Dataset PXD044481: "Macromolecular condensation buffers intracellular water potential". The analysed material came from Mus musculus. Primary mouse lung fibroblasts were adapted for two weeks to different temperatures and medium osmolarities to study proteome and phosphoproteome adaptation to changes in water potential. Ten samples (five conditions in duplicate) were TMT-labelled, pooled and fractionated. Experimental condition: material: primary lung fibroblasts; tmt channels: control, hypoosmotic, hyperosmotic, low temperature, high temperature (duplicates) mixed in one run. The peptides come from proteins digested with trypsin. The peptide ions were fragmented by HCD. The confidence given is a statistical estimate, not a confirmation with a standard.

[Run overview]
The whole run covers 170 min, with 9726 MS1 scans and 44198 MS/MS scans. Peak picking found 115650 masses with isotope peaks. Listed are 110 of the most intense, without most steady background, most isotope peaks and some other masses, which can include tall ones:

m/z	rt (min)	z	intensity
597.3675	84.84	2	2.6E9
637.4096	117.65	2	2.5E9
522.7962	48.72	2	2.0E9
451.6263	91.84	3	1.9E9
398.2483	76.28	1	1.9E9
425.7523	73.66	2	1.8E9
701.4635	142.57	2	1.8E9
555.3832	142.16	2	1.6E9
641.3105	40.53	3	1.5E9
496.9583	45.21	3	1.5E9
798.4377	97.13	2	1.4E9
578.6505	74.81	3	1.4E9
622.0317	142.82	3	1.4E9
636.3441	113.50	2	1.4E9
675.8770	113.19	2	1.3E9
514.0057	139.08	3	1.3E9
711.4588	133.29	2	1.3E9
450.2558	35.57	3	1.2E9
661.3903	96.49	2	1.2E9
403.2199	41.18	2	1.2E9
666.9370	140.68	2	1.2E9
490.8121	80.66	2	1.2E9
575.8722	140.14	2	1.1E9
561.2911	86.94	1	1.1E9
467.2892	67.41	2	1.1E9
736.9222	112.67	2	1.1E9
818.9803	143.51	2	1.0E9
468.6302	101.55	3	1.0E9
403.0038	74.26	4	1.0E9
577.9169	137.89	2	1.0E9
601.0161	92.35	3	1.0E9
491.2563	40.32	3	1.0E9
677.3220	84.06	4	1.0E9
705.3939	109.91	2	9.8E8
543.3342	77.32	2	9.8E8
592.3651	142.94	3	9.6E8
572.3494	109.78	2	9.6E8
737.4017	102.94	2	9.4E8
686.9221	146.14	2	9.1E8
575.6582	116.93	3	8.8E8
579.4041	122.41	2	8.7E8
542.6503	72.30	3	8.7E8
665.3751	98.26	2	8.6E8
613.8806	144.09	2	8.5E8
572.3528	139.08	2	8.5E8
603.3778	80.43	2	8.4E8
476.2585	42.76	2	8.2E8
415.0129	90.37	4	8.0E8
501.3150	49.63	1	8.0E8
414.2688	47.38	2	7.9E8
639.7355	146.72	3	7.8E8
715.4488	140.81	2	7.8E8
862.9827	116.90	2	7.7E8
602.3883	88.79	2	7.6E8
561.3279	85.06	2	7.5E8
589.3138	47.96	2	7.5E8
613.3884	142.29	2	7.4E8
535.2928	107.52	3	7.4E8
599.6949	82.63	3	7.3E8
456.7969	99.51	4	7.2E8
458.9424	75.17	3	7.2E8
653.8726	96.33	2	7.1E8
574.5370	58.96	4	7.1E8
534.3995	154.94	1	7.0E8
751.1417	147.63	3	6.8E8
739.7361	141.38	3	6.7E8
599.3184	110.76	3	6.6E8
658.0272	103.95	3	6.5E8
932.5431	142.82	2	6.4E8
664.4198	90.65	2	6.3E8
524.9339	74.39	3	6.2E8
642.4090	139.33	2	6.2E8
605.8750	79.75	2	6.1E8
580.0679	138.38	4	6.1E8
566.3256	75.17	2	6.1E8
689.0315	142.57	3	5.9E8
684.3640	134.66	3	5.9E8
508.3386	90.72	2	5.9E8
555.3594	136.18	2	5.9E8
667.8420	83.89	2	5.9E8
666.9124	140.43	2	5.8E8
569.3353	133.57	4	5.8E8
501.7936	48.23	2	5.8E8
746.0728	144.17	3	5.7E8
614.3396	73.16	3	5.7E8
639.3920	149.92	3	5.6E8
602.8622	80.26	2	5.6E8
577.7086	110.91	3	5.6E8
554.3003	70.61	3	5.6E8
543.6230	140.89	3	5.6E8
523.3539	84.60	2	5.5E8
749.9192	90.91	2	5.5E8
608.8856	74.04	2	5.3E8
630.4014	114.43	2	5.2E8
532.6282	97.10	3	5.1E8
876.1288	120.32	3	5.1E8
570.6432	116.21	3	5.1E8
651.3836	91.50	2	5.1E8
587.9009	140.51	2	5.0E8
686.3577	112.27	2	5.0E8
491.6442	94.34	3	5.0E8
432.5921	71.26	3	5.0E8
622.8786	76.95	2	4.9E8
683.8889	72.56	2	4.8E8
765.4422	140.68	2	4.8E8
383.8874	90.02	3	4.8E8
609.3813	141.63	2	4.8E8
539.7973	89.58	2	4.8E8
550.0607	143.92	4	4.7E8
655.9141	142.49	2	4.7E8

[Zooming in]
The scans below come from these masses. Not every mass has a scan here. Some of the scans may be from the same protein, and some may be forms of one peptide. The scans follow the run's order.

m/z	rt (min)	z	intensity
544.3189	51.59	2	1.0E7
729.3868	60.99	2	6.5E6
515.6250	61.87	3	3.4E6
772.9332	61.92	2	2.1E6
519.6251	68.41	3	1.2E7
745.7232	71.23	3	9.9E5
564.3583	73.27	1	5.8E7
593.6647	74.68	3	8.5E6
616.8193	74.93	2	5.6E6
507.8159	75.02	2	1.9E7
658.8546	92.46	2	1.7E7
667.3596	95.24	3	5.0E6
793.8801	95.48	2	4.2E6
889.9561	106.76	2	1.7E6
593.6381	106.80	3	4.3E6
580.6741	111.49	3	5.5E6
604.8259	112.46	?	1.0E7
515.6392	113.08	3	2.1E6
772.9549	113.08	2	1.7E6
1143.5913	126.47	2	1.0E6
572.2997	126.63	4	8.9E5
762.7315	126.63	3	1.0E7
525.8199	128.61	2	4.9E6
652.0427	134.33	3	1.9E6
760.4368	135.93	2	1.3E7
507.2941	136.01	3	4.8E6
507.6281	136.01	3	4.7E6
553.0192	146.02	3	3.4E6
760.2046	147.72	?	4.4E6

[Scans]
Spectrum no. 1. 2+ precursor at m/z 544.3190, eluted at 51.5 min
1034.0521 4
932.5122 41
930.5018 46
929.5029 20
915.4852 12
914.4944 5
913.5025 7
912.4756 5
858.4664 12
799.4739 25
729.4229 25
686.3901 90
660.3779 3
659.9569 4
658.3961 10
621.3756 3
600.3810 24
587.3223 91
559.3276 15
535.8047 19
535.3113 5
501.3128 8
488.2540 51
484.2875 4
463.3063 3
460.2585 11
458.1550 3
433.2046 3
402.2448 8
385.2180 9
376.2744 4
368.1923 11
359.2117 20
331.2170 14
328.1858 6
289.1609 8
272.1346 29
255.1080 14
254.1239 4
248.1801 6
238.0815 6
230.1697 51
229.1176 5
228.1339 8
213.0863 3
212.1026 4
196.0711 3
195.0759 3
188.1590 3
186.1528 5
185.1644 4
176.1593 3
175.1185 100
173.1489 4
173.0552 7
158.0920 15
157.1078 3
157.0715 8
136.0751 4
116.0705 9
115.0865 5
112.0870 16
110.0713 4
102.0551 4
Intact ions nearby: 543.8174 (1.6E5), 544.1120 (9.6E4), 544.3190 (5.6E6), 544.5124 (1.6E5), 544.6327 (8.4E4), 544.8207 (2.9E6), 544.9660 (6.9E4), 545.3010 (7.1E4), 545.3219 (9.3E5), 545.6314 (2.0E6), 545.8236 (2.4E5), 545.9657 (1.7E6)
What each peak is: 102.0551 (E immonium), 112.0870 (R-NH3 immonium), 157.1078 (y1-H2O), 158.0920 (y1-NH3), 175.1185 (y1), 228.1339 (internal LN), 229.1176 (internal EV), 230.1697 (cleaved tag), 272.1346 (y2-NH3), 289.1609 (y2), 328.1858 (internal EVV), 331.2170 (a1), 359.2117 (b1), 385.2180 (y3-NH3), 402.2448 (y3), 460.2585 (a2), 484.2875 (y4-NH3), 488.2540 (b2), 501.3128 (y4), 535.3113 (p-H2O++), 535.8047 (p-NH3++), 559.3276 (a3), 587.3223 (b3), 600.3810 (y5), 658.3961 (a4), 686.3901 (b4), 729.4229 (y6), 799.4739 (b5)
Best match: [TMT6plex]-EEVVLNR
Estimated confidence: 99%
Runners-up: n/a
From: Protein-tyrosine kinase 2-beta (Ptk2b, Q9QVP9)

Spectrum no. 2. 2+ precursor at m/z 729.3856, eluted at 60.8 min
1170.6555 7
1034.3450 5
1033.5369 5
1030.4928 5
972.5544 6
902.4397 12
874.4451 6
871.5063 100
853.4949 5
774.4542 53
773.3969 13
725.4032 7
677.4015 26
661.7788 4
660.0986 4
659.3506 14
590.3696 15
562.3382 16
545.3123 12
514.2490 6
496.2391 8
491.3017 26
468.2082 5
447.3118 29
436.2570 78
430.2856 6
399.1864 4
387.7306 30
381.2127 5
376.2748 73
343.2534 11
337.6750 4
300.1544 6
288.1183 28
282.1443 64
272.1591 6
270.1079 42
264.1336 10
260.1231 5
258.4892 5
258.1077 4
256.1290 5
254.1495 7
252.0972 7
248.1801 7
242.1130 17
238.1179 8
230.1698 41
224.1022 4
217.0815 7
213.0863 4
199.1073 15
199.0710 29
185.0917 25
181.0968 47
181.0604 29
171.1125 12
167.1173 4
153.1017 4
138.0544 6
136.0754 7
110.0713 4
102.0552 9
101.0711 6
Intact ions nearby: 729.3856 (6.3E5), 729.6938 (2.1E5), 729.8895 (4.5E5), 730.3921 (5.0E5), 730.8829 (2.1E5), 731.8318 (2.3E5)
What each peak is: 102.0552 (a1), 171.1125 (internal PT-CO), 181.0968 (internal PT-H2O), 185.0917 (internal PS), 199.0710 (b2-H2O), 199.1073 (internal PT), 217.0815 (b2), 230.1698 (cleaved tag), 238.1179 (internal SAP-H2O), 256.1290 (internal SAP), 260.1231 (a3), 264.1336 (internal PPS-H2O), 270.1079 (b3-H2O), 282.1443 (internal PPS), 288.1183 (b3), 300.1544 (internal PTT), 376.2748 (y1), 381.2127 (internal PPSV), 399.1864 (internal PSVD), 436.2570 (y6++), 468.2082 (b5-H2O), 491.3017 (y2), 496.2391 (internal PPSVD), 590.3696 (y3), 677.4015 (y4), 774.4542 (y5), 853.4949 (y6-H2O), 871.5063 (y6), 972.5544 (y7), 1170.6555 (y9)
Best match: [Acetyl]-SSAPTTPPSVDK[TMT6plex]
Estimated confidence: 99%
Runners-up: n/a
From: Serine/threonine-protein phosphatase 2A 56 kDa regulatory subunit epsilon isoform (Ppp2r5e, Q61151)

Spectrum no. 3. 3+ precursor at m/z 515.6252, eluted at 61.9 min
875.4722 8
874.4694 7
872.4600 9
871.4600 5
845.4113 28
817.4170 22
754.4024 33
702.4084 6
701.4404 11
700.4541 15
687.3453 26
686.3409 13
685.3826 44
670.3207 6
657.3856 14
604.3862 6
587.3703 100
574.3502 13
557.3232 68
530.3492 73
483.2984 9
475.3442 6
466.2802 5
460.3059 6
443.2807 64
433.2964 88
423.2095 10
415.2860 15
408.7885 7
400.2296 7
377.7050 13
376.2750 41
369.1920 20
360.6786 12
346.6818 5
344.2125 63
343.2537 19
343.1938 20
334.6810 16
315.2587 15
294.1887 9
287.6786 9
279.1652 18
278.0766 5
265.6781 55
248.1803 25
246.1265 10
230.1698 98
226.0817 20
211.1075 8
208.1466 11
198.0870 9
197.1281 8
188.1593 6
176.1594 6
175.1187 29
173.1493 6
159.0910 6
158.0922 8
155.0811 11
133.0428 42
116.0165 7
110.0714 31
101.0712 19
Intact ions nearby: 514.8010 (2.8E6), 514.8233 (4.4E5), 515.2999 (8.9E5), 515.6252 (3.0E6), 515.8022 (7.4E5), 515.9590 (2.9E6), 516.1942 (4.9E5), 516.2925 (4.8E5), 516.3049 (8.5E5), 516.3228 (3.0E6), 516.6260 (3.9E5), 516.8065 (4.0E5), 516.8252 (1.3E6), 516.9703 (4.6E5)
What each peak is: 101.0712 (Q immonium), 133.0428 (C(cam) immonium), 155.0811 (internal GP), 230.1698 (cleaved tag), 265.6781 (y3++), 294.1887 (y4++), 344.2125 (b1), 376.2750 (y1), 415.2860 (a2), 433.2964 (y2), 443.2807 (b2), 530.3492 (y3), 557.3232 (b3), 587.3703 (y4), 657.3856 (a4), 685.3826 (b4), 700.4541 (y5), 817.4170 (a5), 845.4113 (b5)
Best match: [TMT6plex]-NVNQC[Carbamidomethyl]LGPGK[TMT6plex]
Estimated confidence: 99%
Runners-up: n/a
From: Very low-density lipoprotein receptor (Vldlr, P98156)

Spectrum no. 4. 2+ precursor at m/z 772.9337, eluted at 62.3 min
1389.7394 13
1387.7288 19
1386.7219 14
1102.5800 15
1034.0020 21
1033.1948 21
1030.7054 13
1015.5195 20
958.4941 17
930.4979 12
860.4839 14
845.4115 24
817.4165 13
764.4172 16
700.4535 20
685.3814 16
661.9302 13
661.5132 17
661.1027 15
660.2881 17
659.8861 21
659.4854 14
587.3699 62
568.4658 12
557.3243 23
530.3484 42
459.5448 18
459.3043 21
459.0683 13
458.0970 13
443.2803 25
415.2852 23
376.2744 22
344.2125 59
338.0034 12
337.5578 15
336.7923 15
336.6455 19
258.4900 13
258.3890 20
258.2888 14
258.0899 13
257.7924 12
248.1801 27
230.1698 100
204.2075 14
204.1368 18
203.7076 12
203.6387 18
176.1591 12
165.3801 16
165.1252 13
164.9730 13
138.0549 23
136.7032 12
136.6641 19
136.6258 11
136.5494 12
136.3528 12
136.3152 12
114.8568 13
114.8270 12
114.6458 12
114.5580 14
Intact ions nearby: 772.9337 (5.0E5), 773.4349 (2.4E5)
Same neutral mass as scan 3, at another charge and at about the same time. Recurring here: that scan's b2, b3, b4, b5, y1, y3, y4 and y5.
What each peak is: 230.1698 (cleaved tag), 344.2125 (b1), 376.2744 (y1), 415.2852 (a2), 443.2803 (b2), 530.3484 (y3), 557.3243 (b3), 587.3699 (y4), 685.3814 (b4), 700.4535 (y5), 764.4172 (p-NH3++), 817.4165 (a5), 845.4115 (b5), 860.4839 (y6), 930.4979 (a6), 958.4941 (b6), 1015.5195 (b7), 1102.5800 (y8)
Best match: [TMT6plex]-NVNQC[Carbamidomethyl]LGPGK[TMT6plex]
Estimated confidence: 99%
Runners-up: n/a
From: Very low-density lipoprotein receptor (Vldlr, P98156)

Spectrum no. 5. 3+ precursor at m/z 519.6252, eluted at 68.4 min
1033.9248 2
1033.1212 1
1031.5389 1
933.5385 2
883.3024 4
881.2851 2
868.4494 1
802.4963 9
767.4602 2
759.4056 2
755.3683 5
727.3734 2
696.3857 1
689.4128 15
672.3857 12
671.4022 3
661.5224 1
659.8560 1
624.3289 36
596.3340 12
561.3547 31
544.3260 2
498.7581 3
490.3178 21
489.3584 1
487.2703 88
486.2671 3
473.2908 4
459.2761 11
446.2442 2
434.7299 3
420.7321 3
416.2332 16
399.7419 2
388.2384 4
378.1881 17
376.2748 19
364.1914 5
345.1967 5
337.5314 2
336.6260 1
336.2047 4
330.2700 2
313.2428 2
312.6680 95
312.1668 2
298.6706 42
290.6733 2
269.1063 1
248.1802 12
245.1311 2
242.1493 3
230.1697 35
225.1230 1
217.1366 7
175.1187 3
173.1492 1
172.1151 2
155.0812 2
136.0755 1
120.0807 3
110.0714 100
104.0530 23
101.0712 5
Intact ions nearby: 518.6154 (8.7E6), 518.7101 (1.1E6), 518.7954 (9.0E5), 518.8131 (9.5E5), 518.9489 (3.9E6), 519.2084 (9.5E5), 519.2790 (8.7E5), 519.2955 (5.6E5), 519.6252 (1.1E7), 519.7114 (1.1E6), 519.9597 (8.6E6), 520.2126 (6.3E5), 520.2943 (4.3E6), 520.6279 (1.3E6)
What each peak is: 101.0712 (Q immonium), 104.0530 (M immonium), 110.0714 (H immonium), 217.1366 (internal ML-CO), 230.1697 (cleaved tag), 242.1493 (internal LQ), 245.1311 (internal ML), 269.1063 (internal HM), 312.6680 (b4++), 345.1967 (b1), 376.2748 (y1), 378.1881 (b5++), 388.2384 (a2), 416.2332 (b2), 434.7299 (b6++), 459.2761 (a3), 473.2908 (y2-NH3), 487.2703 (b3), 490.3178 (y2), 498.7581 (b7++), 544.3260 (y3-NH3), 561.3547 (y3), 596.3340 (a4), 624.3289 (b4), 671.4022 (y4-H2O), 672.3857 (y4-NH3), 689.4128 (y4), 727.3734 (a5), 755.3683 (b5), 802.4963 (y5), 868.4494 (b6), 933.5385 (y6)
Best match: [TMT6plex]-DAAHMLQANK[TMT6plex]
Estimated confidence: 99%
Runners-up: n/a
From: Sperm-associated antigen 7 (Spag7, Q7TNE3)

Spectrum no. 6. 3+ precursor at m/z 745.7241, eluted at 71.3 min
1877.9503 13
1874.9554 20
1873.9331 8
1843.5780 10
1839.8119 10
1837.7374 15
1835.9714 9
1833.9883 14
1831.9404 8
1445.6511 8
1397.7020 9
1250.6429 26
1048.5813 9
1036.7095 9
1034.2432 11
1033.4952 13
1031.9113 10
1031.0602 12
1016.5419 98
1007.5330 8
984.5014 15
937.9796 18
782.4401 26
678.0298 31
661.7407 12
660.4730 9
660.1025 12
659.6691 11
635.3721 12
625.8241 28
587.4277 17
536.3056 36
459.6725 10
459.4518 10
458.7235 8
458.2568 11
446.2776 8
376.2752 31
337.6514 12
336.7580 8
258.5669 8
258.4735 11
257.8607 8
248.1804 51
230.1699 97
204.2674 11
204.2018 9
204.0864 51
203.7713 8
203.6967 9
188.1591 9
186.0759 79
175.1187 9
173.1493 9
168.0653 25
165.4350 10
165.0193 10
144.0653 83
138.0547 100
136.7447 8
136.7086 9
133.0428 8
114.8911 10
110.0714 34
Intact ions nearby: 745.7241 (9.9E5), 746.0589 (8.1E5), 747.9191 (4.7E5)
What each peak is: 133.0428 (C(cam) immonium), 138.0547 (HexNAc fragment), 144.0653 (HexNAc fragment), 168.0653 (HexNAc-2H2O), 186.0759 (HexNAc-H2O), 204.0864 (HexNAc), 230.1699 (cleaved tag), 376.2752 (y1), 536.3056 (y2), 587.4277 (b1), 625.8241 (b7++), 635.3721 (y3), 660.4730 (a2), 678.0298 (Y0+++), 782.4401 (y4), 984.5014 (y6), 1016.5419 (Y0++), 1048.5813 (b5), 1250.6429 (b7), 1397.7020 (b8), 1445.6511 (y10)
Best match: [TMT6plex]-K[TMT6plex]TC[Carbamidomethyl]AESDFVC[Carbamidomethyl]K[TMT6plex], carrying O-linked sugar of composition HexNAc1 (+203.079 Da) at an undetermined site
Estimated confidence: 90%
Runners-up: n/a
From: Very low-density lipoprotein receptor (Vldlr, P98156)

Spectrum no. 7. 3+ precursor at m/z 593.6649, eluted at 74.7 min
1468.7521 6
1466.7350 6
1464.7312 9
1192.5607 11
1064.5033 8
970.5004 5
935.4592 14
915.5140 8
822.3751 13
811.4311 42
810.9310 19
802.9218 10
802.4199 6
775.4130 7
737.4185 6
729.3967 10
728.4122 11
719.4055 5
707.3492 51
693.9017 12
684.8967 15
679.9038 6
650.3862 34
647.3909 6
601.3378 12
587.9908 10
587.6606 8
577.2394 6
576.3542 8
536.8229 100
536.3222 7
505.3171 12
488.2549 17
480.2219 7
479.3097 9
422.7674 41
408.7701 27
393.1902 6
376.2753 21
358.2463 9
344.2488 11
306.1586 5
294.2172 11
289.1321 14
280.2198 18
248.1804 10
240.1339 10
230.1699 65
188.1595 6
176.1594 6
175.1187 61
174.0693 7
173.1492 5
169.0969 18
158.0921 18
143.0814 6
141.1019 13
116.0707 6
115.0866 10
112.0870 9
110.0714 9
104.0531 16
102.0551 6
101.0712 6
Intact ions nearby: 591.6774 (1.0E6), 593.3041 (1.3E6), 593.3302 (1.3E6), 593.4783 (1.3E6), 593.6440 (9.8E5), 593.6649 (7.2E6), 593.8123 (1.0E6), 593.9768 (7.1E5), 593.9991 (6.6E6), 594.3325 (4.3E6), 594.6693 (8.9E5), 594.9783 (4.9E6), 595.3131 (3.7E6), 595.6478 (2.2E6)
What each peak is: 101.0712 (Q immonium), 102.0551 (E immonium), 104.0531 (M immonium), 112.0870 (R-NH3 immonium), 158.0921 (y1-NH3), 175.1187 (y1), 230.1699 (cleaved tag), 289.1321 (y2-NH3), 294.2172 (b1++), 306.1586 (y2), 358.2463 (b2++), 393.1902 (y3), 422.7674 (b3++), 479.3097 (b4++), 480.2219 (y4), 536.8229 (b5++), 577.2394 (y5-NH3), 587.6606 (p-H2O+++), 587.9908 (p-NH3+++), 650.3862 (b7++), 684.8967 (b8-H2O++), 693.9017 (b8++), 707.3492 (y6), 728.4122 (b9-H2O++), 737.4185 (b9++), 822.3751 (y7), 935.4592 (y8), 1064.5033 (y9), 1192.5607 (y10)
Best match: [TMT6plex]-K[TMT6plex]QELDLNSSMR
Estimated confidence: 99%
Runners-up: n/a
From: Protein PALS1 (Pals1, Q9JLB2)

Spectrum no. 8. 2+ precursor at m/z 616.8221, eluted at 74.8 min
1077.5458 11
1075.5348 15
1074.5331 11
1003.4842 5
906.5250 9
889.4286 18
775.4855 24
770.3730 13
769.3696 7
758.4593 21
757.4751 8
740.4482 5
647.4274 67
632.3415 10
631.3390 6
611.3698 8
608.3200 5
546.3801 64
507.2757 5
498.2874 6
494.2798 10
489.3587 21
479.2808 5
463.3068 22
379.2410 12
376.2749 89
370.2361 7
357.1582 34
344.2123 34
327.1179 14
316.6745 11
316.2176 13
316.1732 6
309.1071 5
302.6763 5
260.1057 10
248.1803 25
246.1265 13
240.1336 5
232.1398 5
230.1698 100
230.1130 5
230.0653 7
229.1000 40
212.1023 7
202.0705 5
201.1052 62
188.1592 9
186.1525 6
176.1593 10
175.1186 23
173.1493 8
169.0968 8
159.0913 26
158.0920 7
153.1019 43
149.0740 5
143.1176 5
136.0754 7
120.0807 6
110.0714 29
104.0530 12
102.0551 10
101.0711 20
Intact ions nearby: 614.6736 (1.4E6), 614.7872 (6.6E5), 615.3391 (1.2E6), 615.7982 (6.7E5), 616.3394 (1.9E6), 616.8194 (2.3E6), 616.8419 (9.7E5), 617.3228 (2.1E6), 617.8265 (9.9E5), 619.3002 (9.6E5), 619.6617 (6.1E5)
What each peak is: 158.0920 (y1-NH3), 159.0913 (W immonium), 175.1186 (y1), 230.1698 (cleaved tag), 316.2176 (a1), 344.2123 (b1), 498.2874 (b3), 611.3698 (b4), 889.4286 (y7)
Best match: [TMT6plex]-NPGLC[Carbamidomethyl]TWR
Estimated confidence: 90%
Runners-up: n/a
From: Metalloproteinase inhibitor 1 (Timp1, P12032)

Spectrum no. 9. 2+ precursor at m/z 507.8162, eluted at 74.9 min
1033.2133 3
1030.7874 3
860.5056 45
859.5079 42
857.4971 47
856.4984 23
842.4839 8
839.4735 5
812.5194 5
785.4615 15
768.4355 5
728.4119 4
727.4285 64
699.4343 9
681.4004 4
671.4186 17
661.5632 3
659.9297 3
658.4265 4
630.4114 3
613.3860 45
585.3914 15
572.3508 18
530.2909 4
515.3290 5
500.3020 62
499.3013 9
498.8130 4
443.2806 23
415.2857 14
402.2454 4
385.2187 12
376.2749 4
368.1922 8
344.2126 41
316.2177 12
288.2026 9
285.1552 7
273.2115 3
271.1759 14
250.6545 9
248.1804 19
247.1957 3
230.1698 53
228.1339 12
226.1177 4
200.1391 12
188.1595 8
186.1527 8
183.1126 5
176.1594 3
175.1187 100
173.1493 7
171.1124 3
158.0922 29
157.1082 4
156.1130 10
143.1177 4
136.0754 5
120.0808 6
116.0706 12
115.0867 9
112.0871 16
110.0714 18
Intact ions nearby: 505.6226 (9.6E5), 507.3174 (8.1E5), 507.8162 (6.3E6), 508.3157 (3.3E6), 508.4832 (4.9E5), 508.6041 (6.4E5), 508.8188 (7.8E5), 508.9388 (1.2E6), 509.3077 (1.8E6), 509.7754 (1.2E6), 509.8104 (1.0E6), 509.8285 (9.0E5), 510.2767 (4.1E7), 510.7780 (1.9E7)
What each peak is: 112.0871 (R-NH3 immonium), 143.1177 (internal GL-CO), 157.1082 (y1-H2O), 158.0922 (y1-NH3), 171.1124 (internal GL), 175.1187 (y1), 200.1391 (internal LN-CO), 228.1339 (internal LN), 230.1698 (cleaved tag), 271.1759 (y2-NH3), 285.1552 (internal GLN), 288.2026 (y2), 316.2177 (a1), 344.2126 (b1), 385.2187 (y3-NH3), 402.2454 (y3), 415.2857 (a2), 443.2806 (b2), 498.8130 (p-H2O++), 499.3013 (p-NH3++), 500.3020 (b3), 515.3290 (y4), 572.3508 (y5), 585.3914 (a4), 613.3860 (b4), 671.4186 (y6), 699.4343 (a5), 727.4285 (b5)
Best match: [TMT6plex]-NVGLNLR
Estimated confidence: 99%
Runners-up: n/a
From: Protein-tyrosine kinase 2-beta (Ptk2b, Q9QVP9)

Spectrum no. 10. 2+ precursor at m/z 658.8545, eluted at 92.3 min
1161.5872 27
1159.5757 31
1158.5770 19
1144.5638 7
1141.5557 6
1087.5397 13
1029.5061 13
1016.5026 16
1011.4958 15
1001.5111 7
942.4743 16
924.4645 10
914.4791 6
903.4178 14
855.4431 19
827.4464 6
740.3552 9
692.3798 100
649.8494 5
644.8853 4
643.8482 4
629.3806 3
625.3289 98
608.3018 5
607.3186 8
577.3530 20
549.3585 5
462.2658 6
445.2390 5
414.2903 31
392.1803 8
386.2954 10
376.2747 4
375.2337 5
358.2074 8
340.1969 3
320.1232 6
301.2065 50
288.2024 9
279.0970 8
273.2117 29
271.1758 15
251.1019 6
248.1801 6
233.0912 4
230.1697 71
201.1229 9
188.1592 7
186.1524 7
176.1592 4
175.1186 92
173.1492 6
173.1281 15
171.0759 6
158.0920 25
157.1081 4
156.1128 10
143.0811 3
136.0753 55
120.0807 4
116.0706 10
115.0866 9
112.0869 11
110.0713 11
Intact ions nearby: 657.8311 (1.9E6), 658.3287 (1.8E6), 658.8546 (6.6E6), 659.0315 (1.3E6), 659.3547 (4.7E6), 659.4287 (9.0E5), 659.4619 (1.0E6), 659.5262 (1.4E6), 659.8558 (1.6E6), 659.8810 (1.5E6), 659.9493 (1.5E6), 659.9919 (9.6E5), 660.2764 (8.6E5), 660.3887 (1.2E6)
What each peak is: 112.0869 (R-NH3 immonium), 136.0753 (Y immonium), 157.1081 (y1-H2O), 158.0920 (y1-NH3), 173.1281 (internal SL-CO), 175.1186 (y1), 201.1229 (internal SL), 230.1697 (cleaved tag), 233.0912 (internal YS-H2O), 251.1019 (internal YS), 271.1758 (y2-NH3), 273.2117 (a1), 279.0970 (internal YD), 288.2024 (y2), 301.2065 (b1), 358.2074 (y3-NH3), 375.2337 (y3), 386.2954 (a2), 392.1803 (internal LYD), 414.2903 (b2), 445.2390 (y4-NH3), 462.2658 (y4), 549.3585 (a3), 577.3530 (b3), 607.3186 (y5-H2O), 608.3018 (y5-NH3), 625.3289 (y5), 649.8494 (p-H2O++), 692.3798 (b4), 740.3552 (y6), 827.4464 (a5), 855.4431 (b5), 903.4178 (y7), 914.4791 (a6), 924.4645 (b6-H2O), 942.4743 (b6), 1001.5111 (a7), 1011.4958 (b7-H2O), 1016.5026 (y8), 1029.5061 (b7)
Best match: [TMT6plex]-ALYDYSSLR
Estimated confidence: 99%
Runners-up: n/a
From: EGF domain-specific O-linked N-acetylglucosamine transferase (Eogt, Q8BYW9)

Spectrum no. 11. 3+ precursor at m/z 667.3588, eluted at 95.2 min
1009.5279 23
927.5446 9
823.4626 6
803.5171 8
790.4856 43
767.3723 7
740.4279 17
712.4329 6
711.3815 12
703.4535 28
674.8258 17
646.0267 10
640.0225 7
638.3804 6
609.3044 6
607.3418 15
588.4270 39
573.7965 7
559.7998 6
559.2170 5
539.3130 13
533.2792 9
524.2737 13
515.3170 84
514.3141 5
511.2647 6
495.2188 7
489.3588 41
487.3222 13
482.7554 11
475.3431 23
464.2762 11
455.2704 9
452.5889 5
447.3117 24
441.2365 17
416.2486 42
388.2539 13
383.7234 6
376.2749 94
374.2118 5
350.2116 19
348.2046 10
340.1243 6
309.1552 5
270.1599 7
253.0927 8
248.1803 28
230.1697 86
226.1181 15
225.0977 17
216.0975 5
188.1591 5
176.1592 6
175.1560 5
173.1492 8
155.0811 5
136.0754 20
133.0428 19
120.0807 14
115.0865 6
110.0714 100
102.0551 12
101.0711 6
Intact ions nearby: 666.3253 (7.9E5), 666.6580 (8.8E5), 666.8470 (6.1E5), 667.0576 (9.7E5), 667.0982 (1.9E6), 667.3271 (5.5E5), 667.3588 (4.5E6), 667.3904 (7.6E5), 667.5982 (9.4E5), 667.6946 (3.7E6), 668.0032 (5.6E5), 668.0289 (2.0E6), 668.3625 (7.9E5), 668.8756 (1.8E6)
What each peak is: 101.0711 (Q immonium), 110.0714 (H immonium), 225.0977 (internal HS), 226.1181 (internal PQ), 230.1697 (cleaved tag), 253.0927 (internal DH), 340.1243 (internal DHS), 376.2749 (y1), 388.2539 (a1), 416.2486 (b1), 455.2704 (y6-H2O++), 464.2762 (y6++), 487.3222 (a2), 489.3588 (y2), 515.3170 (b2), 559.2170 (internal PQM[Oxidation]AD), 588.4270 (y3), 646.0267 (p-CH4SO+++), 703.4535 (y4), 712.4329 (a4), 740.4279 (b4), 790.4856 (y5), 823.4626 (b5-CH4SO), 927.5446 (y6), 1009.5279 (b7-CH4SO)
Best match: [TMT6plex]-WVPQM[Oxidation]ADHSDVLK[TMT6plex]
Estimated confidence: 99%
Runners-up: n/a
From: Hydroxymethylglutaryl-CoA lyase, mitochondrial (Hmgcl, P38060)

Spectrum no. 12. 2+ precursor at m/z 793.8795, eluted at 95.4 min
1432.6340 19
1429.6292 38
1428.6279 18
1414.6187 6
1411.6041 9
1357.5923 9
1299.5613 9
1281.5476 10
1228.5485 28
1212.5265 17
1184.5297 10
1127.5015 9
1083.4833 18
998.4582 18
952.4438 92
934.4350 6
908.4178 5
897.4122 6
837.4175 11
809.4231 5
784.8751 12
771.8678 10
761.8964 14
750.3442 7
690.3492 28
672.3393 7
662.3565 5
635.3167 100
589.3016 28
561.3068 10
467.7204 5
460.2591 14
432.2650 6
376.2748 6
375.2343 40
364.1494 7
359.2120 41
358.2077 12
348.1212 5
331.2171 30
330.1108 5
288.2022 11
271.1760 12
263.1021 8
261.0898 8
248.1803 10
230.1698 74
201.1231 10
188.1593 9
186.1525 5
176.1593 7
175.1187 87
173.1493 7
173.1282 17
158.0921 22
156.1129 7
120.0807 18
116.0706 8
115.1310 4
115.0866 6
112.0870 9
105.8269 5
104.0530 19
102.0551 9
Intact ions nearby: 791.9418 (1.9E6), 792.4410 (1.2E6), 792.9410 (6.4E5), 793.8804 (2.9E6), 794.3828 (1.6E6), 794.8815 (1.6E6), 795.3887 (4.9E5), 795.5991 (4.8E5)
What each peak is: 102.0551 (E immonium), 104.0530 (M immonium), 112.0870 (R-NH3 immonium), 120.0807 (F immonium), 158.0921 (y1-NH3), 173.1282 (internal SL-CO), 175.1187 (y1), 201.1231 (internal SL), 230.1698 (cleaved tag), 261.0898 (internal ME), 263.1021 (internal FD), 271.1760 (y2-NH3), 288.2022 (y2), 330.1108 (internal MES-H2O), 331.2171 (a1), 348.1212 (internal MES), 358.2077 (y3-NH3), 359.2120 (b1), 364.1494 (internal TFD), 375.2343 (y3), 432.2650 (a2), 460.2591 (b2), 561.3068 (a3), 589.3016 (b3), 635.3167 (y5), 662.3565 (a4), 672.3393 (b4-H2O), 690.3492 (b4), 750.3442 (y6), 784.8751 (p-H2O++), 809.4231 (a5), 837.4175 (b5), 897.4122 (y7), 934.4350 (b6-H2O), 952.4438 (b6), 998.4582 (y8), 1083.4833 (b7), 1127.5015 (y9), 1184.5297 (a8), 1212.5265 (b8), 1228.5485 (y10), 1281.5476 (b9-H2O), 1299.5613 (b9)
Best match: [TMT6plex]-ETETFDMESLR
Estimated confidence: 99%
Runners-up: n/a
From: Serine/threonine-protein kinase TAO3 (Taok3, Q8BYC6)

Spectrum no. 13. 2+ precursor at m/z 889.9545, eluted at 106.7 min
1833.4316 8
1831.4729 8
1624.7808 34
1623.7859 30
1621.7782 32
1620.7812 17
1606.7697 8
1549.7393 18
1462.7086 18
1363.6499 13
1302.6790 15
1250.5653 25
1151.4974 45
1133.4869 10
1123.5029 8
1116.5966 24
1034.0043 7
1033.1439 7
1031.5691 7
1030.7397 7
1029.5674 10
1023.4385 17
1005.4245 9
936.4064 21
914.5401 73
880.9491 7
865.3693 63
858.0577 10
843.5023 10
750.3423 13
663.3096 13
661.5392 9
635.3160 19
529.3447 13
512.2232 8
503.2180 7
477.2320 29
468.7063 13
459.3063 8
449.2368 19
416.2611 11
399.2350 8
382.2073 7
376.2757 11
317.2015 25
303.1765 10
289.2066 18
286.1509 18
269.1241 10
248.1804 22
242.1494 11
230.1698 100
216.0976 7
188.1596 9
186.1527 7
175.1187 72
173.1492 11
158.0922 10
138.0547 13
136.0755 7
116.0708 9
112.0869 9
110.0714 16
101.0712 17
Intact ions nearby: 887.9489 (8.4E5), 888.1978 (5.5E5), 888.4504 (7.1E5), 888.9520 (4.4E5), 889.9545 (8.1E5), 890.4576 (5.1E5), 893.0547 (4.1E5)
What each peak is: 101.0712 (Q immonium), 112.0869 (R-NH3 immonium), 158.0922 (y1-NH3), 175.1187 (y1), 216.0976 (internal SQ), 230.1698 (cleaved tag), 242.1494 (internal LQ), 286.1509 (y2-NH3), 289.2066 (a1), 303.1765 (y2), 317.2015 (b1), 399.2350 (y3-NH3), 416.2611 (y3), 449.2368 (a2), 477.2320 (b2), 529.3447 (y4), 635.3160 (a3), 663.3096 (b3), 750.3423 (b4), 843.5023 (y7), 865.3693 (b5), 880.9491 (p-H2O++), 914.5401 (y8), 936.4064 (b6), 1005.4245 (b7-H2O), 1023.4385 (b7), 1029.5674 (y9), 1116.5966 (y10), 1123.5029 (a8), 1133.4869 (b8-H2O), 1151.4974 (b8), 1250.5653 (b9), 1302.6790 (y11), 1363.6499 (b10), 1462.7086 (y12)
Best match: [TMT6plex]-SC[Carbamidomethyl]WSDASQVILQR
Estimated confidence: 99%
Runners-up: n/a
From: Alpha-ketoglutarate-dependent dioxygenase alkB homolog 7, mitochondrial (Alkbh7, Q9D6Z0)

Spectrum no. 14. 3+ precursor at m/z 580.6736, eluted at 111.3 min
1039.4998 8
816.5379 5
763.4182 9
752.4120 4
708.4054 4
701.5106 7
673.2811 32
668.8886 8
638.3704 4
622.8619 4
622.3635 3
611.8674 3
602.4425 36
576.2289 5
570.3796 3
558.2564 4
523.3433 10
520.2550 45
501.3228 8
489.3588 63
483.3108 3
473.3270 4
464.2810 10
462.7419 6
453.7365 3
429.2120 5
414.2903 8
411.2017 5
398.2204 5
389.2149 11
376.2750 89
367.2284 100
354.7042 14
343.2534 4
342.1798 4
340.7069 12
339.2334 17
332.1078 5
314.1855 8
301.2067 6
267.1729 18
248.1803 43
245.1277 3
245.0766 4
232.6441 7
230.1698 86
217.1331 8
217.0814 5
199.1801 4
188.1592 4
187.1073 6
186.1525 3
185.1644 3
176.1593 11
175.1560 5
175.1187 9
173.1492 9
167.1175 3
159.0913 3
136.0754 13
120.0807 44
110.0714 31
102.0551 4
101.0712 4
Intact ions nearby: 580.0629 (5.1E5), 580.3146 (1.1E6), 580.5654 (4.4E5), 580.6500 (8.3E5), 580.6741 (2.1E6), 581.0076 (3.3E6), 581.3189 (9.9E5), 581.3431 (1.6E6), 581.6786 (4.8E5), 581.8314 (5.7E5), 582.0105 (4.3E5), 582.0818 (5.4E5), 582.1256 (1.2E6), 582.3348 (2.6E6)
What each peak is: 102.0551 (E immonium), 110.0714 (H immonium), 120.0807 (F immonium), 217.0814 (internal SE), 217.1331 (internal PF-CO), 230.1698 (cleaved tag), 232.6441 (b2++), 245.0766 (internal ED), 245.1277 (internal PF), 332.1078 (internal SED), 339.2334 (a1), 342.1798 (internal PPF), 354.7042 (b4++), 367.2284 (b1), 376.2750 (y1), 389.2149 (b5-H2O++), 398.2204 (b5++), 429.2120 (internal PPFS), 453.7365 (b6-H2O++), 462.7419 (b6++), 464.2810 (b2), 489.3588 (y2), 520.2550 (b7++), 558.2564 (internal PPFSE), 576.2289 (internal PFSED), 602.4425 (y3), 673.2811 (internal PPFSED), 701.5106 (y4), 708.4054 (b4), 816.5379 (y5), 1039.4998 (b7)
Best match: [TMT6plex]-HPPFSEDVLLK[TMT6plex]
Estimated confidence: 99%
Runners-up: n/a
From: Sorting nexin-8 (Snx8, Q8CFD4)

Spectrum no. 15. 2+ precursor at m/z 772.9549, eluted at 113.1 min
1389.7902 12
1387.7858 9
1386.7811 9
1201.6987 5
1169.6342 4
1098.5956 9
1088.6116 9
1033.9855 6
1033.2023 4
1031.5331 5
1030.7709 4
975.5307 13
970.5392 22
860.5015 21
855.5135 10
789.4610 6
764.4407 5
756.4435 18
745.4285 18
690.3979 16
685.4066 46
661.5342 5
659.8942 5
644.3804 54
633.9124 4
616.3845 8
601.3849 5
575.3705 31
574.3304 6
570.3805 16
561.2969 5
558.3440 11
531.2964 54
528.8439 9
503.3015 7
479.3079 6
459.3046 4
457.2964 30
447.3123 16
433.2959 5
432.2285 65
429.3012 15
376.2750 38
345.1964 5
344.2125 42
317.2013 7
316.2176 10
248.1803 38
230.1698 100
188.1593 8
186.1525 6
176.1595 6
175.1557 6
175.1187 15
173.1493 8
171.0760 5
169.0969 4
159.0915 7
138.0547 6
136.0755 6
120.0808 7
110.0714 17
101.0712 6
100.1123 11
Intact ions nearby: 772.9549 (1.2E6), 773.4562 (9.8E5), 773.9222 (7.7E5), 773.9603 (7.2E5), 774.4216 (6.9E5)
What each peak is: 101.0712 (Q immonium), 230.1698 (cleaved tag), 316.2176 (a1), 344.2125 (b1), 376.2750 (y1), 429.3012 (a2), 447.3123 (y2), 457.2964 (b2), 558.3440 (y3-NH3), 570.3805 (b3), 575.3705 (y3), 685.4066 (b4), 690.3979 (y4), 756.4435 (b5), 764.4407 (p-NH3++), 789.4610 (y5), 855.5135 (b6), 860.5015 (y6), 970.5392 (b7), 975.5307 (y7), 1088.6116 (y8), 1098.5956 (b8), 1169.6342 (b9), 1201.6987 (y9)
Best match: [TMT6plex]-NLLDAVDQAK[TMT6plex]
Estimated confidence: 99%
Runners-up: n/a
From: Protein-tyrosine kinase 2-beta (Ptk2b, Q9QVP9)

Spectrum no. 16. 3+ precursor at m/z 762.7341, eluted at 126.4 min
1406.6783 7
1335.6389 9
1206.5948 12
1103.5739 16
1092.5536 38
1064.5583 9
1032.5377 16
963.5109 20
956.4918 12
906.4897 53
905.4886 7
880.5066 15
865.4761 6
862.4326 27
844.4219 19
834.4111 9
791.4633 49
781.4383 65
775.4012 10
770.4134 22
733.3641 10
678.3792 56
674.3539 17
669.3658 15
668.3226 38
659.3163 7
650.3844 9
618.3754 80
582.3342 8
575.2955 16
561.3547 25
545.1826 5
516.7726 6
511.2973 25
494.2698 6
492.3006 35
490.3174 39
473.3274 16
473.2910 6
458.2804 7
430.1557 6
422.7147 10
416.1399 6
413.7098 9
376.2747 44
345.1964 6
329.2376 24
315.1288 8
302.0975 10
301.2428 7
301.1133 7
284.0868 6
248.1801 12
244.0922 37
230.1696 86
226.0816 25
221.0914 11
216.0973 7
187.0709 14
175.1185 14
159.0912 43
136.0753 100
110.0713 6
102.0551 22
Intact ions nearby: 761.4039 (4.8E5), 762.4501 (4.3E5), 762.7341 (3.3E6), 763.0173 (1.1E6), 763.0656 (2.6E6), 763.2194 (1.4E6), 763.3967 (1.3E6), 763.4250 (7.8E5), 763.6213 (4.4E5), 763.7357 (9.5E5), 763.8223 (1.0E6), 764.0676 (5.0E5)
What each peak is: 102.0551 (E immonium), 136.0753 (Y immonium), 159.0912 (W immonium), 187.0709 (internal GE), 216.0973 (internal EN-CO), 221.0914 (internal YG), 226.0816 (internal EN-H2O), 230.1696 (cleaved tag), 244.0922 (internal EN), 284.0868 (internal DGE-H2O), 301.1133 (internal GEN), 301.2428 (a1), 302.0975 (internal DGE), 315.1288 (internal NEA), 329.2376 (b1), 376.2747 (y1), 416.1399 (internal DGEN), 430.1557 (internal GENE), 473.2910 (y2-NH3), 490.3174 (y2), 492.3006 (b2), 561.3547 (y3), 618.3754 (y4), 650.3844 (a3), 678.3792 (b3), 781.4383 (y5), 791.4633 (b4), 880.5066 (y6), 906.4897 (b5), 963.5109 (b6), 1064.5583 (a7), 1092.5536 (b7), 1206.5948 (b8), 1335.6389 (b9), 1406.6783 (b10)
Best match: [TMT6plex]-VYWIDGENEAVYGANK[TMT6plex]
Estimated confidence: 99%
Runners-up: n/a
From: Very low-density lipoprotein receptor (Vldlr, P98156)
Likely interfering peptide: [TMT6plex]-DITDTSIGAYWTSAPGM[Oxidation]VR, charge 3, m/z 762.71; its peaks: 175.1185 (y1), 458.2804 (b2), 575.2955 (y5), 674.3539 (b4), 733.3641 (y7), 775.4012 (b5), 834.4111 (y8), 862.4326 (b6), 1032.5377 (b8), 1103.5739 (b9)

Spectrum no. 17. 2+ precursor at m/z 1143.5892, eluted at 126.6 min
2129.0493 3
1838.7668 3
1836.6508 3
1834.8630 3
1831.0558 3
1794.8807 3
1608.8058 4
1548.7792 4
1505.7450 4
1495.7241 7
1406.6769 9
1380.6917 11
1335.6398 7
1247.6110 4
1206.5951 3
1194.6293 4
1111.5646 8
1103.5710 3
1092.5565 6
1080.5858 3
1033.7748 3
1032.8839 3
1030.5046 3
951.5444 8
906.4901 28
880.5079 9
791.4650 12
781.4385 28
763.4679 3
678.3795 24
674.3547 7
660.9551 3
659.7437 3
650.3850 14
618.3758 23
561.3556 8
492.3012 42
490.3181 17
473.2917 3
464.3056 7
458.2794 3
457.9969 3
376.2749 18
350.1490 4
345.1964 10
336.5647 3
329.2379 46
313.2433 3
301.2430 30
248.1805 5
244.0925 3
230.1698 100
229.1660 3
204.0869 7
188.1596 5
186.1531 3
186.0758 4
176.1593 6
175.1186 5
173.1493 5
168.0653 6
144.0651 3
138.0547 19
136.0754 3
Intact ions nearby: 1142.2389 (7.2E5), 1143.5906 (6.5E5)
Same neutral mass as scan 16, in a different charge state and at about the same time. Recurring here: scan 16's b9, b10, y1, y2, y3, y4, y5 and y6.
What each peak is: 136.0754 (Y immonium), 230.1698 (cleaved tag), 244.0925 (internal EN), 301.2430 (a1), 329.2379 (b1), 350.1490 (internal YW), 376.2749 (y1), 464.3056 (a2), 473.2917 (y2-NH3), 490.3181 (y2), 492.3012 (b2), 561.3556 (y3), 618.3758 (y4), 650.3850 (a3), 678.3795 (b3), 763.4679 (a4), 781.4385 (y5), 791.4650 (b4), 880.5079 (y6), 906.4901 (b5), 951.5444 (y7), 1080.5858 (y8), 1092.5565 (b7), 1194.6293 (y9), 1206.5951 (b8), 1335.6398 (b9), 1380.6917 (y11), 1406.6769 (b10), 1495.7241 (y12), 1505.7450 (b11), 1608.8058 (y13), 1794.8807 (y14)
Best match: [TMT6plex]-VYWIDGENEAVYGANK[TMT6plex]
Estimated confidence: 99%
Runners-up: n/a
From: Very low-density lipoprotein receptor (Vldlr, P98156)

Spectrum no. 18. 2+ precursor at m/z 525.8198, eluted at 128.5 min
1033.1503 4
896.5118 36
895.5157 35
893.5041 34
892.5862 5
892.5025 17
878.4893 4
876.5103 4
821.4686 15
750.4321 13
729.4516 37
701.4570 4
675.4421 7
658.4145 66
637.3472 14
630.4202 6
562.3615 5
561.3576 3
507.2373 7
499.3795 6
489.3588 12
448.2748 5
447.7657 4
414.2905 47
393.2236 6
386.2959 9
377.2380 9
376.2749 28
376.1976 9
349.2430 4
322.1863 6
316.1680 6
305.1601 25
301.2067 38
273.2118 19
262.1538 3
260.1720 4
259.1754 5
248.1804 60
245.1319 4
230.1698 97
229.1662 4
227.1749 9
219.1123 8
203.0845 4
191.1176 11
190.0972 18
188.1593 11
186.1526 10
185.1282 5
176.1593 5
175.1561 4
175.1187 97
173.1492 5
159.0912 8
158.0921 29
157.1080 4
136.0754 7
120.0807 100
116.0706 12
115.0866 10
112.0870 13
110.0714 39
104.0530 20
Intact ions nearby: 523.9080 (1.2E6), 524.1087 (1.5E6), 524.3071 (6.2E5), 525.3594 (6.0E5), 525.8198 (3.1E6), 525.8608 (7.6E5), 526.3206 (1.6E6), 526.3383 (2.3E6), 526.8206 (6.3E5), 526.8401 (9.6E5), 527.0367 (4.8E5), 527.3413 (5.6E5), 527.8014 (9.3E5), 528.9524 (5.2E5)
What each peak is: 104.0530 (M immonium), 112.0870 (R-NH3 immonium), 120.0807 (F immonium), 157.1080 (y1-H2O), 158.0921 (y1-NH3), 175.1187 (y1), 191.1176 (internal AF-CO), 203.0845 (internal MA), 219.1123 (internal AF), 227.1749 (internal IL), 230.1698 (cleaved tag), 245.1319 (internal LM), 273.2118 (a1), 301.2067 (b1), 305.1601 (y2-NH3), 316.1680 (internal LMA), 322.1863 (y2), 376.1976 (y3-NH3), 386.2959 (a2), 393.2236 (y3), 414.2905 (b2), 499.3795 (a3), 507.2373 (y4-NH3), 630.4202 (a4), 637.3472 (y5), 658.4145 (b4), 701.4570 (a5), 729.4516 (b5), 750.4321 (y6)
Best match: [TMT6plex]-AILMAFR
Estimated confidence: 98%
Runners-up: n/a
From: Periodic tryptophan protein 2 homolog (Pwp2, Q8BU03)

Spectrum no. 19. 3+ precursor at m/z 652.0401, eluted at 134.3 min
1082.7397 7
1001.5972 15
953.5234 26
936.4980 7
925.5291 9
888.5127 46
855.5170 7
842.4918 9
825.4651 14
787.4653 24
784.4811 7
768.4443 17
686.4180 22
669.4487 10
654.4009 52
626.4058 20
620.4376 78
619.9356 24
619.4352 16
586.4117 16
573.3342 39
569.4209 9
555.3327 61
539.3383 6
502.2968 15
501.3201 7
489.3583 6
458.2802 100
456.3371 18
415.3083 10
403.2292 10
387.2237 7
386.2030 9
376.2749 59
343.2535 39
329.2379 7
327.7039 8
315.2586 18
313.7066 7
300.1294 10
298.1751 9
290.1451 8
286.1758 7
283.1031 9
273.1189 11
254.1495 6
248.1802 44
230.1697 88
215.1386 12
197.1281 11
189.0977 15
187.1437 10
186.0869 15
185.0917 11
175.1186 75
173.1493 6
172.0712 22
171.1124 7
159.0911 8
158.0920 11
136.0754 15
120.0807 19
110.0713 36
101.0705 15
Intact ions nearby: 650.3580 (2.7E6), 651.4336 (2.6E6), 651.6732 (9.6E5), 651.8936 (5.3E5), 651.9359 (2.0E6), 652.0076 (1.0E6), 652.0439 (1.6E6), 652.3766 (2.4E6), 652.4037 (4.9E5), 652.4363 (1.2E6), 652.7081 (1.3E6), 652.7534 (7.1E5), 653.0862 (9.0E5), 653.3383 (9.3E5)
What each peak is: 101.0705 (Q immonium), 158.0920 (y1-NH3), 171.1124 (internal AV), 172.0712 (internal NG), 175.1186 (y1), 186.0869 (internal GQ), 187.1437 (internal IT-CO), 197.1281 (internal PV), 215.1386 (internal IT), 230.1697 (cleaved tag), 273.1189 (y2-NH3), 286.1758 (internal TIA), 290.1451 (y2), 300.1294 (internal NGQ), 315.2586 (a1), 343.2535 (b1), 386.2030 (y3-NH3), 387.2237 (internal TTIA), 403.2292 (y3), 458.2802 (b2), 502.2968 (y4), 555.3327 (b3), 573.3342 (y5), 626.4058 (a4), 654.4009 (b4), 686.4180 (y6), 768.4443 (b5), 787.4653 (y7), 825.4651 (b6), 888.5127 (y8), 925.5291 (a7), 936.4980 (b7-NH3), 953.5234 (b7), 1001.5972 (y9)
Best match: [TMT6plex]-IDPVNGQITTIAVLDR
Estimated confidence: 99%
Runners-up: n/a
From: Cadherin-2 (Cdh2, P15116)

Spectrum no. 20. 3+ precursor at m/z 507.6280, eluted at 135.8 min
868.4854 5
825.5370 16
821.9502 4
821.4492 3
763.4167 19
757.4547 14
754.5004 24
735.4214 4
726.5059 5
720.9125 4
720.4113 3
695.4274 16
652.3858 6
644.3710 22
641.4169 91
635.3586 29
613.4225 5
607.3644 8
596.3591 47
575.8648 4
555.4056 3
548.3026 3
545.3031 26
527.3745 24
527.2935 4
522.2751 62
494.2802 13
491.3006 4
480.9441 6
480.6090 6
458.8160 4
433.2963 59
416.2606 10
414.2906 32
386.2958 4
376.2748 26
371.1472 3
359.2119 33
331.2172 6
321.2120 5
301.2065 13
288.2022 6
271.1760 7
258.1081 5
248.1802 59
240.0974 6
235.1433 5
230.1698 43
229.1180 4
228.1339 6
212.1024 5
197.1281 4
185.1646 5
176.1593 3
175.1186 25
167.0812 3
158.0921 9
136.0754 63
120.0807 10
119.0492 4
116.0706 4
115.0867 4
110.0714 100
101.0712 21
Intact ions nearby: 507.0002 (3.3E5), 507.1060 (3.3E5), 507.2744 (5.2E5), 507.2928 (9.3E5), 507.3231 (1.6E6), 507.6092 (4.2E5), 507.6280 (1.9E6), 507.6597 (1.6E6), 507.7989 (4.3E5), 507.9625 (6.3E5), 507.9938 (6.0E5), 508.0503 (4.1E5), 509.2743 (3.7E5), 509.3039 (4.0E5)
What each peak is: 101.0712 (Q immonium), 136.0754 (Y immonium), 158.0921 (y1-NH3), 175.1186 (y1), 230.1698 (cleaved tag), 271.1760 (y2-NH3), 288.2022 (y2), 331.2172 (a1), 359.2119 (b1), 416.2606 (y3), 494.2802 (a2), 522.2751 (b2), 527.2935 (y4-H2O), 545.3031 (y4), 607.3644 (a3), 635.3586 (b3), 644.3710 (y5), 735.4214 (a4), 757.4547 (y6), 763.4167 (b4), 868.4854 (y7-NH3)
Best match: [TMT6plex]-EYIQLVEQLR isolated at M+1
Estimated confidence: 99%
Runners-up: n/a
From: Very low-density lipoprotein receptor (Vldlr, P98156)

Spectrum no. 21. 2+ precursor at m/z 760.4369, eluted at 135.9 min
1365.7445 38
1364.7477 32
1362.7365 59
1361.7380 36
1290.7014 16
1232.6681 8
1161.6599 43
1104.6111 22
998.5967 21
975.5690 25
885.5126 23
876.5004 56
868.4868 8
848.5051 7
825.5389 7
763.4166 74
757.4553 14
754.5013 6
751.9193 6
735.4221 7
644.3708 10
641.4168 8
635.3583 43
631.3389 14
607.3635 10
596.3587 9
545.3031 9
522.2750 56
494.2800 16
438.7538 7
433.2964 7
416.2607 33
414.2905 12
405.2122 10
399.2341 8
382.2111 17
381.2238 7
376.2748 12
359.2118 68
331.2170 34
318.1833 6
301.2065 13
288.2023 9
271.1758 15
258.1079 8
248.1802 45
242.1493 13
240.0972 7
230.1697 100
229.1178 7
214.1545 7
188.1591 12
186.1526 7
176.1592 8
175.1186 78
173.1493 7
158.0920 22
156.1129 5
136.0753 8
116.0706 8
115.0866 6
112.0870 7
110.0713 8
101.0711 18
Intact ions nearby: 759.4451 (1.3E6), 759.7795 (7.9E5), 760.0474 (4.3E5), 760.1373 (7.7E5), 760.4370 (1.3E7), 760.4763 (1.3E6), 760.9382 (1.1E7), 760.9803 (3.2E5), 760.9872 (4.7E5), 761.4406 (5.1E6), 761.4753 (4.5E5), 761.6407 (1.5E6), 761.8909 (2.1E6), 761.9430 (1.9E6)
What each peak is: 101.0711 (Q immonium), 112.0870 (R-NH3 immonium), 136.0753 (Y immonium), 158.0920 (y1-NH3), 175.1186 (y1), 214.1545 (internal IQ-CO), 229.1178 (internal VE), 230.1697 (cleaved tag), 240.0972 (internal EQ-H2O), 242.1493 (internal IQ), 258.1079 (internal EQ), 271.1758 (y2-NH3), 288.2023 (y2), 331.2170 (a1), 359.2118 (b1), 399.2341 (y3-NH3), 405.2122 (internal YIQ), 416.2607 (y3), 494.2800 (a2), 522.2750 (b2), 545.3031 (y4), 607.3635 (a3), 635.3583 (b3), 644.3708 (y5), 735.4221 (a4), 751.9193 (p-NH3++), 757.4553 (y6), 763.4166 (b4), 848.5051 (a5), 868.4868 (y7-NH3), 876.5004 (b5), 885.5126 (y7), 975.5690 (b6), 998.5967 (y8), 1104.6111 (b7), 1161.6599 (y9), 1232.6681 (b8)
Best match: [TMT6plex]-EYIQLVEQLR
Estimated confidence: 99%
Runners-up: n/a
From: Very low-density lipoprotein receptor (Vldlr, P98156)

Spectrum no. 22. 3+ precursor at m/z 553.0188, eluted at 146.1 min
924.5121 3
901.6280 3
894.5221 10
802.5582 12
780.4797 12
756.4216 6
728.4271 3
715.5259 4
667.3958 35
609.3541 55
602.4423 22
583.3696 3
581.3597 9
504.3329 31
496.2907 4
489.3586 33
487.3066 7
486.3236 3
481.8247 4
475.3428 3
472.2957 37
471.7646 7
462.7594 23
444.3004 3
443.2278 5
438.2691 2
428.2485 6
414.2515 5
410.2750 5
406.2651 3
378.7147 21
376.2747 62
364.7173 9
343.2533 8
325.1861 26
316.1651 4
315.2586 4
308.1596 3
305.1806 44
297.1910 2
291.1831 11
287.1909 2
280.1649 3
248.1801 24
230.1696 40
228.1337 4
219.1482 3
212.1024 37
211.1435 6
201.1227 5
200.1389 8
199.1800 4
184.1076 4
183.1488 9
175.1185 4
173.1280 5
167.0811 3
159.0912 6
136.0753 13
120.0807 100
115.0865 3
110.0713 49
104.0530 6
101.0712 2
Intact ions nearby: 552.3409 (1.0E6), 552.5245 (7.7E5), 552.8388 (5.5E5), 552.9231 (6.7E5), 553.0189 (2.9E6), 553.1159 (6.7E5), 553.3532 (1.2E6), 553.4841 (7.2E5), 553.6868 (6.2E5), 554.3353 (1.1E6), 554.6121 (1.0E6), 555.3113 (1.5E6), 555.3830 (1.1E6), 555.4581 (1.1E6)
What each peak is: 110.0713 (H immonium), 120.0807 (F immonium), 173.1280 (internal SI-CO), 201.1227 (internal SI), 230.1696 (cleaved tag), 305.1806 (b3++), 315.2586 (a1), 343.2533 (b1), 376.2747 (y1), 378.7147 (b4++), 428.2485 (b5++), 444.3004 (a2), 462.7594 (b6-H2O++), 471.7646 (b6++), 472.2957 (b2), 489.3586 (y2), 581.3597 (a3), 602.4423 (y3), 609.3541 (b3), 715.5259 (y4), 728.4271 (a4), 756.4216 (b4), 802.5582 (y5), 901.6280 (y6), 924.5121 (b6-H2O)
Best match: [TMT6plex]-LEHFVSILLK[TMT6plex]
Estimated confidence: 99%
Runners-up: n/a
From: Volume-regulated anion channel subunit LRRC8A (Lrrc8a, Q80WG5)

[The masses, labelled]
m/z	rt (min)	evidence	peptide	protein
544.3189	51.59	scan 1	[TMT6plex]-EEVVLNR	Ptk2b
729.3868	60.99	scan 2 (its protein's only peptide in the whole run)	[Acetyl]-SSAPTTPPSVDK[TMT6plex]	Ppp2r5e (rests on one peptide)
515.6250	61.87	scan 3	[TMT6plex]-NVNQC[Carbamidomethyl]LGPGK[TMT6plex]	Vldlr
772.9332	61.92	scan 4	[TMT6plex]-NVNQC[Carbamidomethyl]LGPGK[TMT6plex]	Vldlr
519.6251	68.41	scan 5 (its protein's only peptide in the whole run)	[TMT6plex]-DAAHMLQANK[TMT6plex]	Spag7 (rests on one peptide)
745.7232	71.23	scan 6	[TMT6plex]-K[TMT6plex]TC[Carbamidomethyl]AESDFVC[Carbamidomethyl]K[TMT6plex] with O-linked sugar of composition HexNAc1 (+203.079 Da) (unlocalised)	Vldlr
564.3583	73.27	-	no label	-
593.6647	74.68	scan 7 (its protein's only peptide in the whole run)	[TMT6plex]-K[TMT6plex]QELDLNSSMR	Pals1 (rests on one peptide)
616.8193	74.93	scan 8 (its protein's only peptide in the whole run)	[TMT6plex]-NPGLC[Carbamidomethyl]TWR	Timp1 (rests on one peptide)
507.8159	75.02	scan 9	[TMT6plex]-NVGLNLR	Ptk2b
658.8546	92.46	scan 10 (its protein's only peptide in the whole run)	[TMT6plex]-ALYDYSSLR	Eogt (rests on one peptide)
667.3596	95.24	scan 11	[TMT6plex]-WVPQM[Oxidation]ADHSDVLK[TMT6plex]	Hmgcl
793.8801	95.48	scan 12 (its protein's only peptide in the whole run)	[TMT6plex]-ETETFDMESLR	Taok3 (rests on one peptide)
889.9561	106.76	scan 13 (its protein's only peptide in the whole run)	[TMT6plex]-SC[Carbamidomethyl]WSDASQVILQR	Alkbh7 (rests on one peptide)
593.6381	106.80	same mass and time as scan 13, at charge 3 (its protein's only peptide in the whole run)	[TMT6plex]-SC[Carbamidomethyl]WSDASQVILQR	Alkbh7 (rests on one peptide)
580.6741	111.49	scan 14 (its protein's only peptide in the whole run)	[TMT6plex]-HPPFSEDVLLK[TMT6plex]	Snx8 (rests on one peptide)
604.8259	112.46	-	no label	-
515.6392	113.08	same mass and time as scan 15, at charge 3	[TMT6plex]-NLLDAVDQAK[TMT6plex]	Ptk2b
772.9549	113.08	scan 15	[TMT6plex]-NLLDAVDQAK[TMT6plex]	Ptk2b
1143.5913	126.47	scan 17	[TMT6plex]-VYWIDGENEAVYGANK[TMT6plex]	Vldlr
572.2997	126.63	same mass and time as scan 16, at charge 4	[TMT6plex]-VYWIDGENEAVYGANK[TMT6plex]	Vldlr
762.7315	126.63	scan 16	[TMT6plex]-VYWIDGENEAVYGANK[TMT6plex]	Vldlr
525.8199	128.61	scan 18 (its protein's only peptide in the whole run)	[TMT6plex]-AILMAFR	Pwp2 (rests on one peptide)
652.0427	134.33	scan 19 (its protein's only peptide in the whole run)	[TMT6plex]-IDPVNGQITTIAVLDR	Cdh2 (rests on one peptide)
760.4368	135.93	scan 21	[TMT6plex]-EYIQLVEQLR	Vldlr
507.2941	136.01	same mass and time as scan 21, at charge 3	[TMT6plex]-EYIQLVEQLR	Vldlr
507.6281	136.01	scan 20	[TMT6plex]-EYIQLVEQLR isolated at M+1	Vldlr
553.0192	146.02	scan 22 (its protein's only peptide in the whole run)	[TMT6plex]-LEHFVSILLK[TMT6plex]	Lrrc8a (rests on one peptide)
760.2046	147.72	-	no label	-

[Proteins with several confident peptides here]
- Scans 1, 9 and 15: 3 peptides of Protein-tyrosine kinase 2-beta (Ptk2b, Q9QVP9). These scans cover residues 423-429, 912-918 and 989-998 of its 1009 residues.
- Scans 3, 4, 6, 16, 17, 20 and 21: 4 peptides of Very low-density lipoprotein receptor (Vldlr, P98156). These scans cover residues 70-80, 314-323, 460-469 and 657-672 of its 873 residues.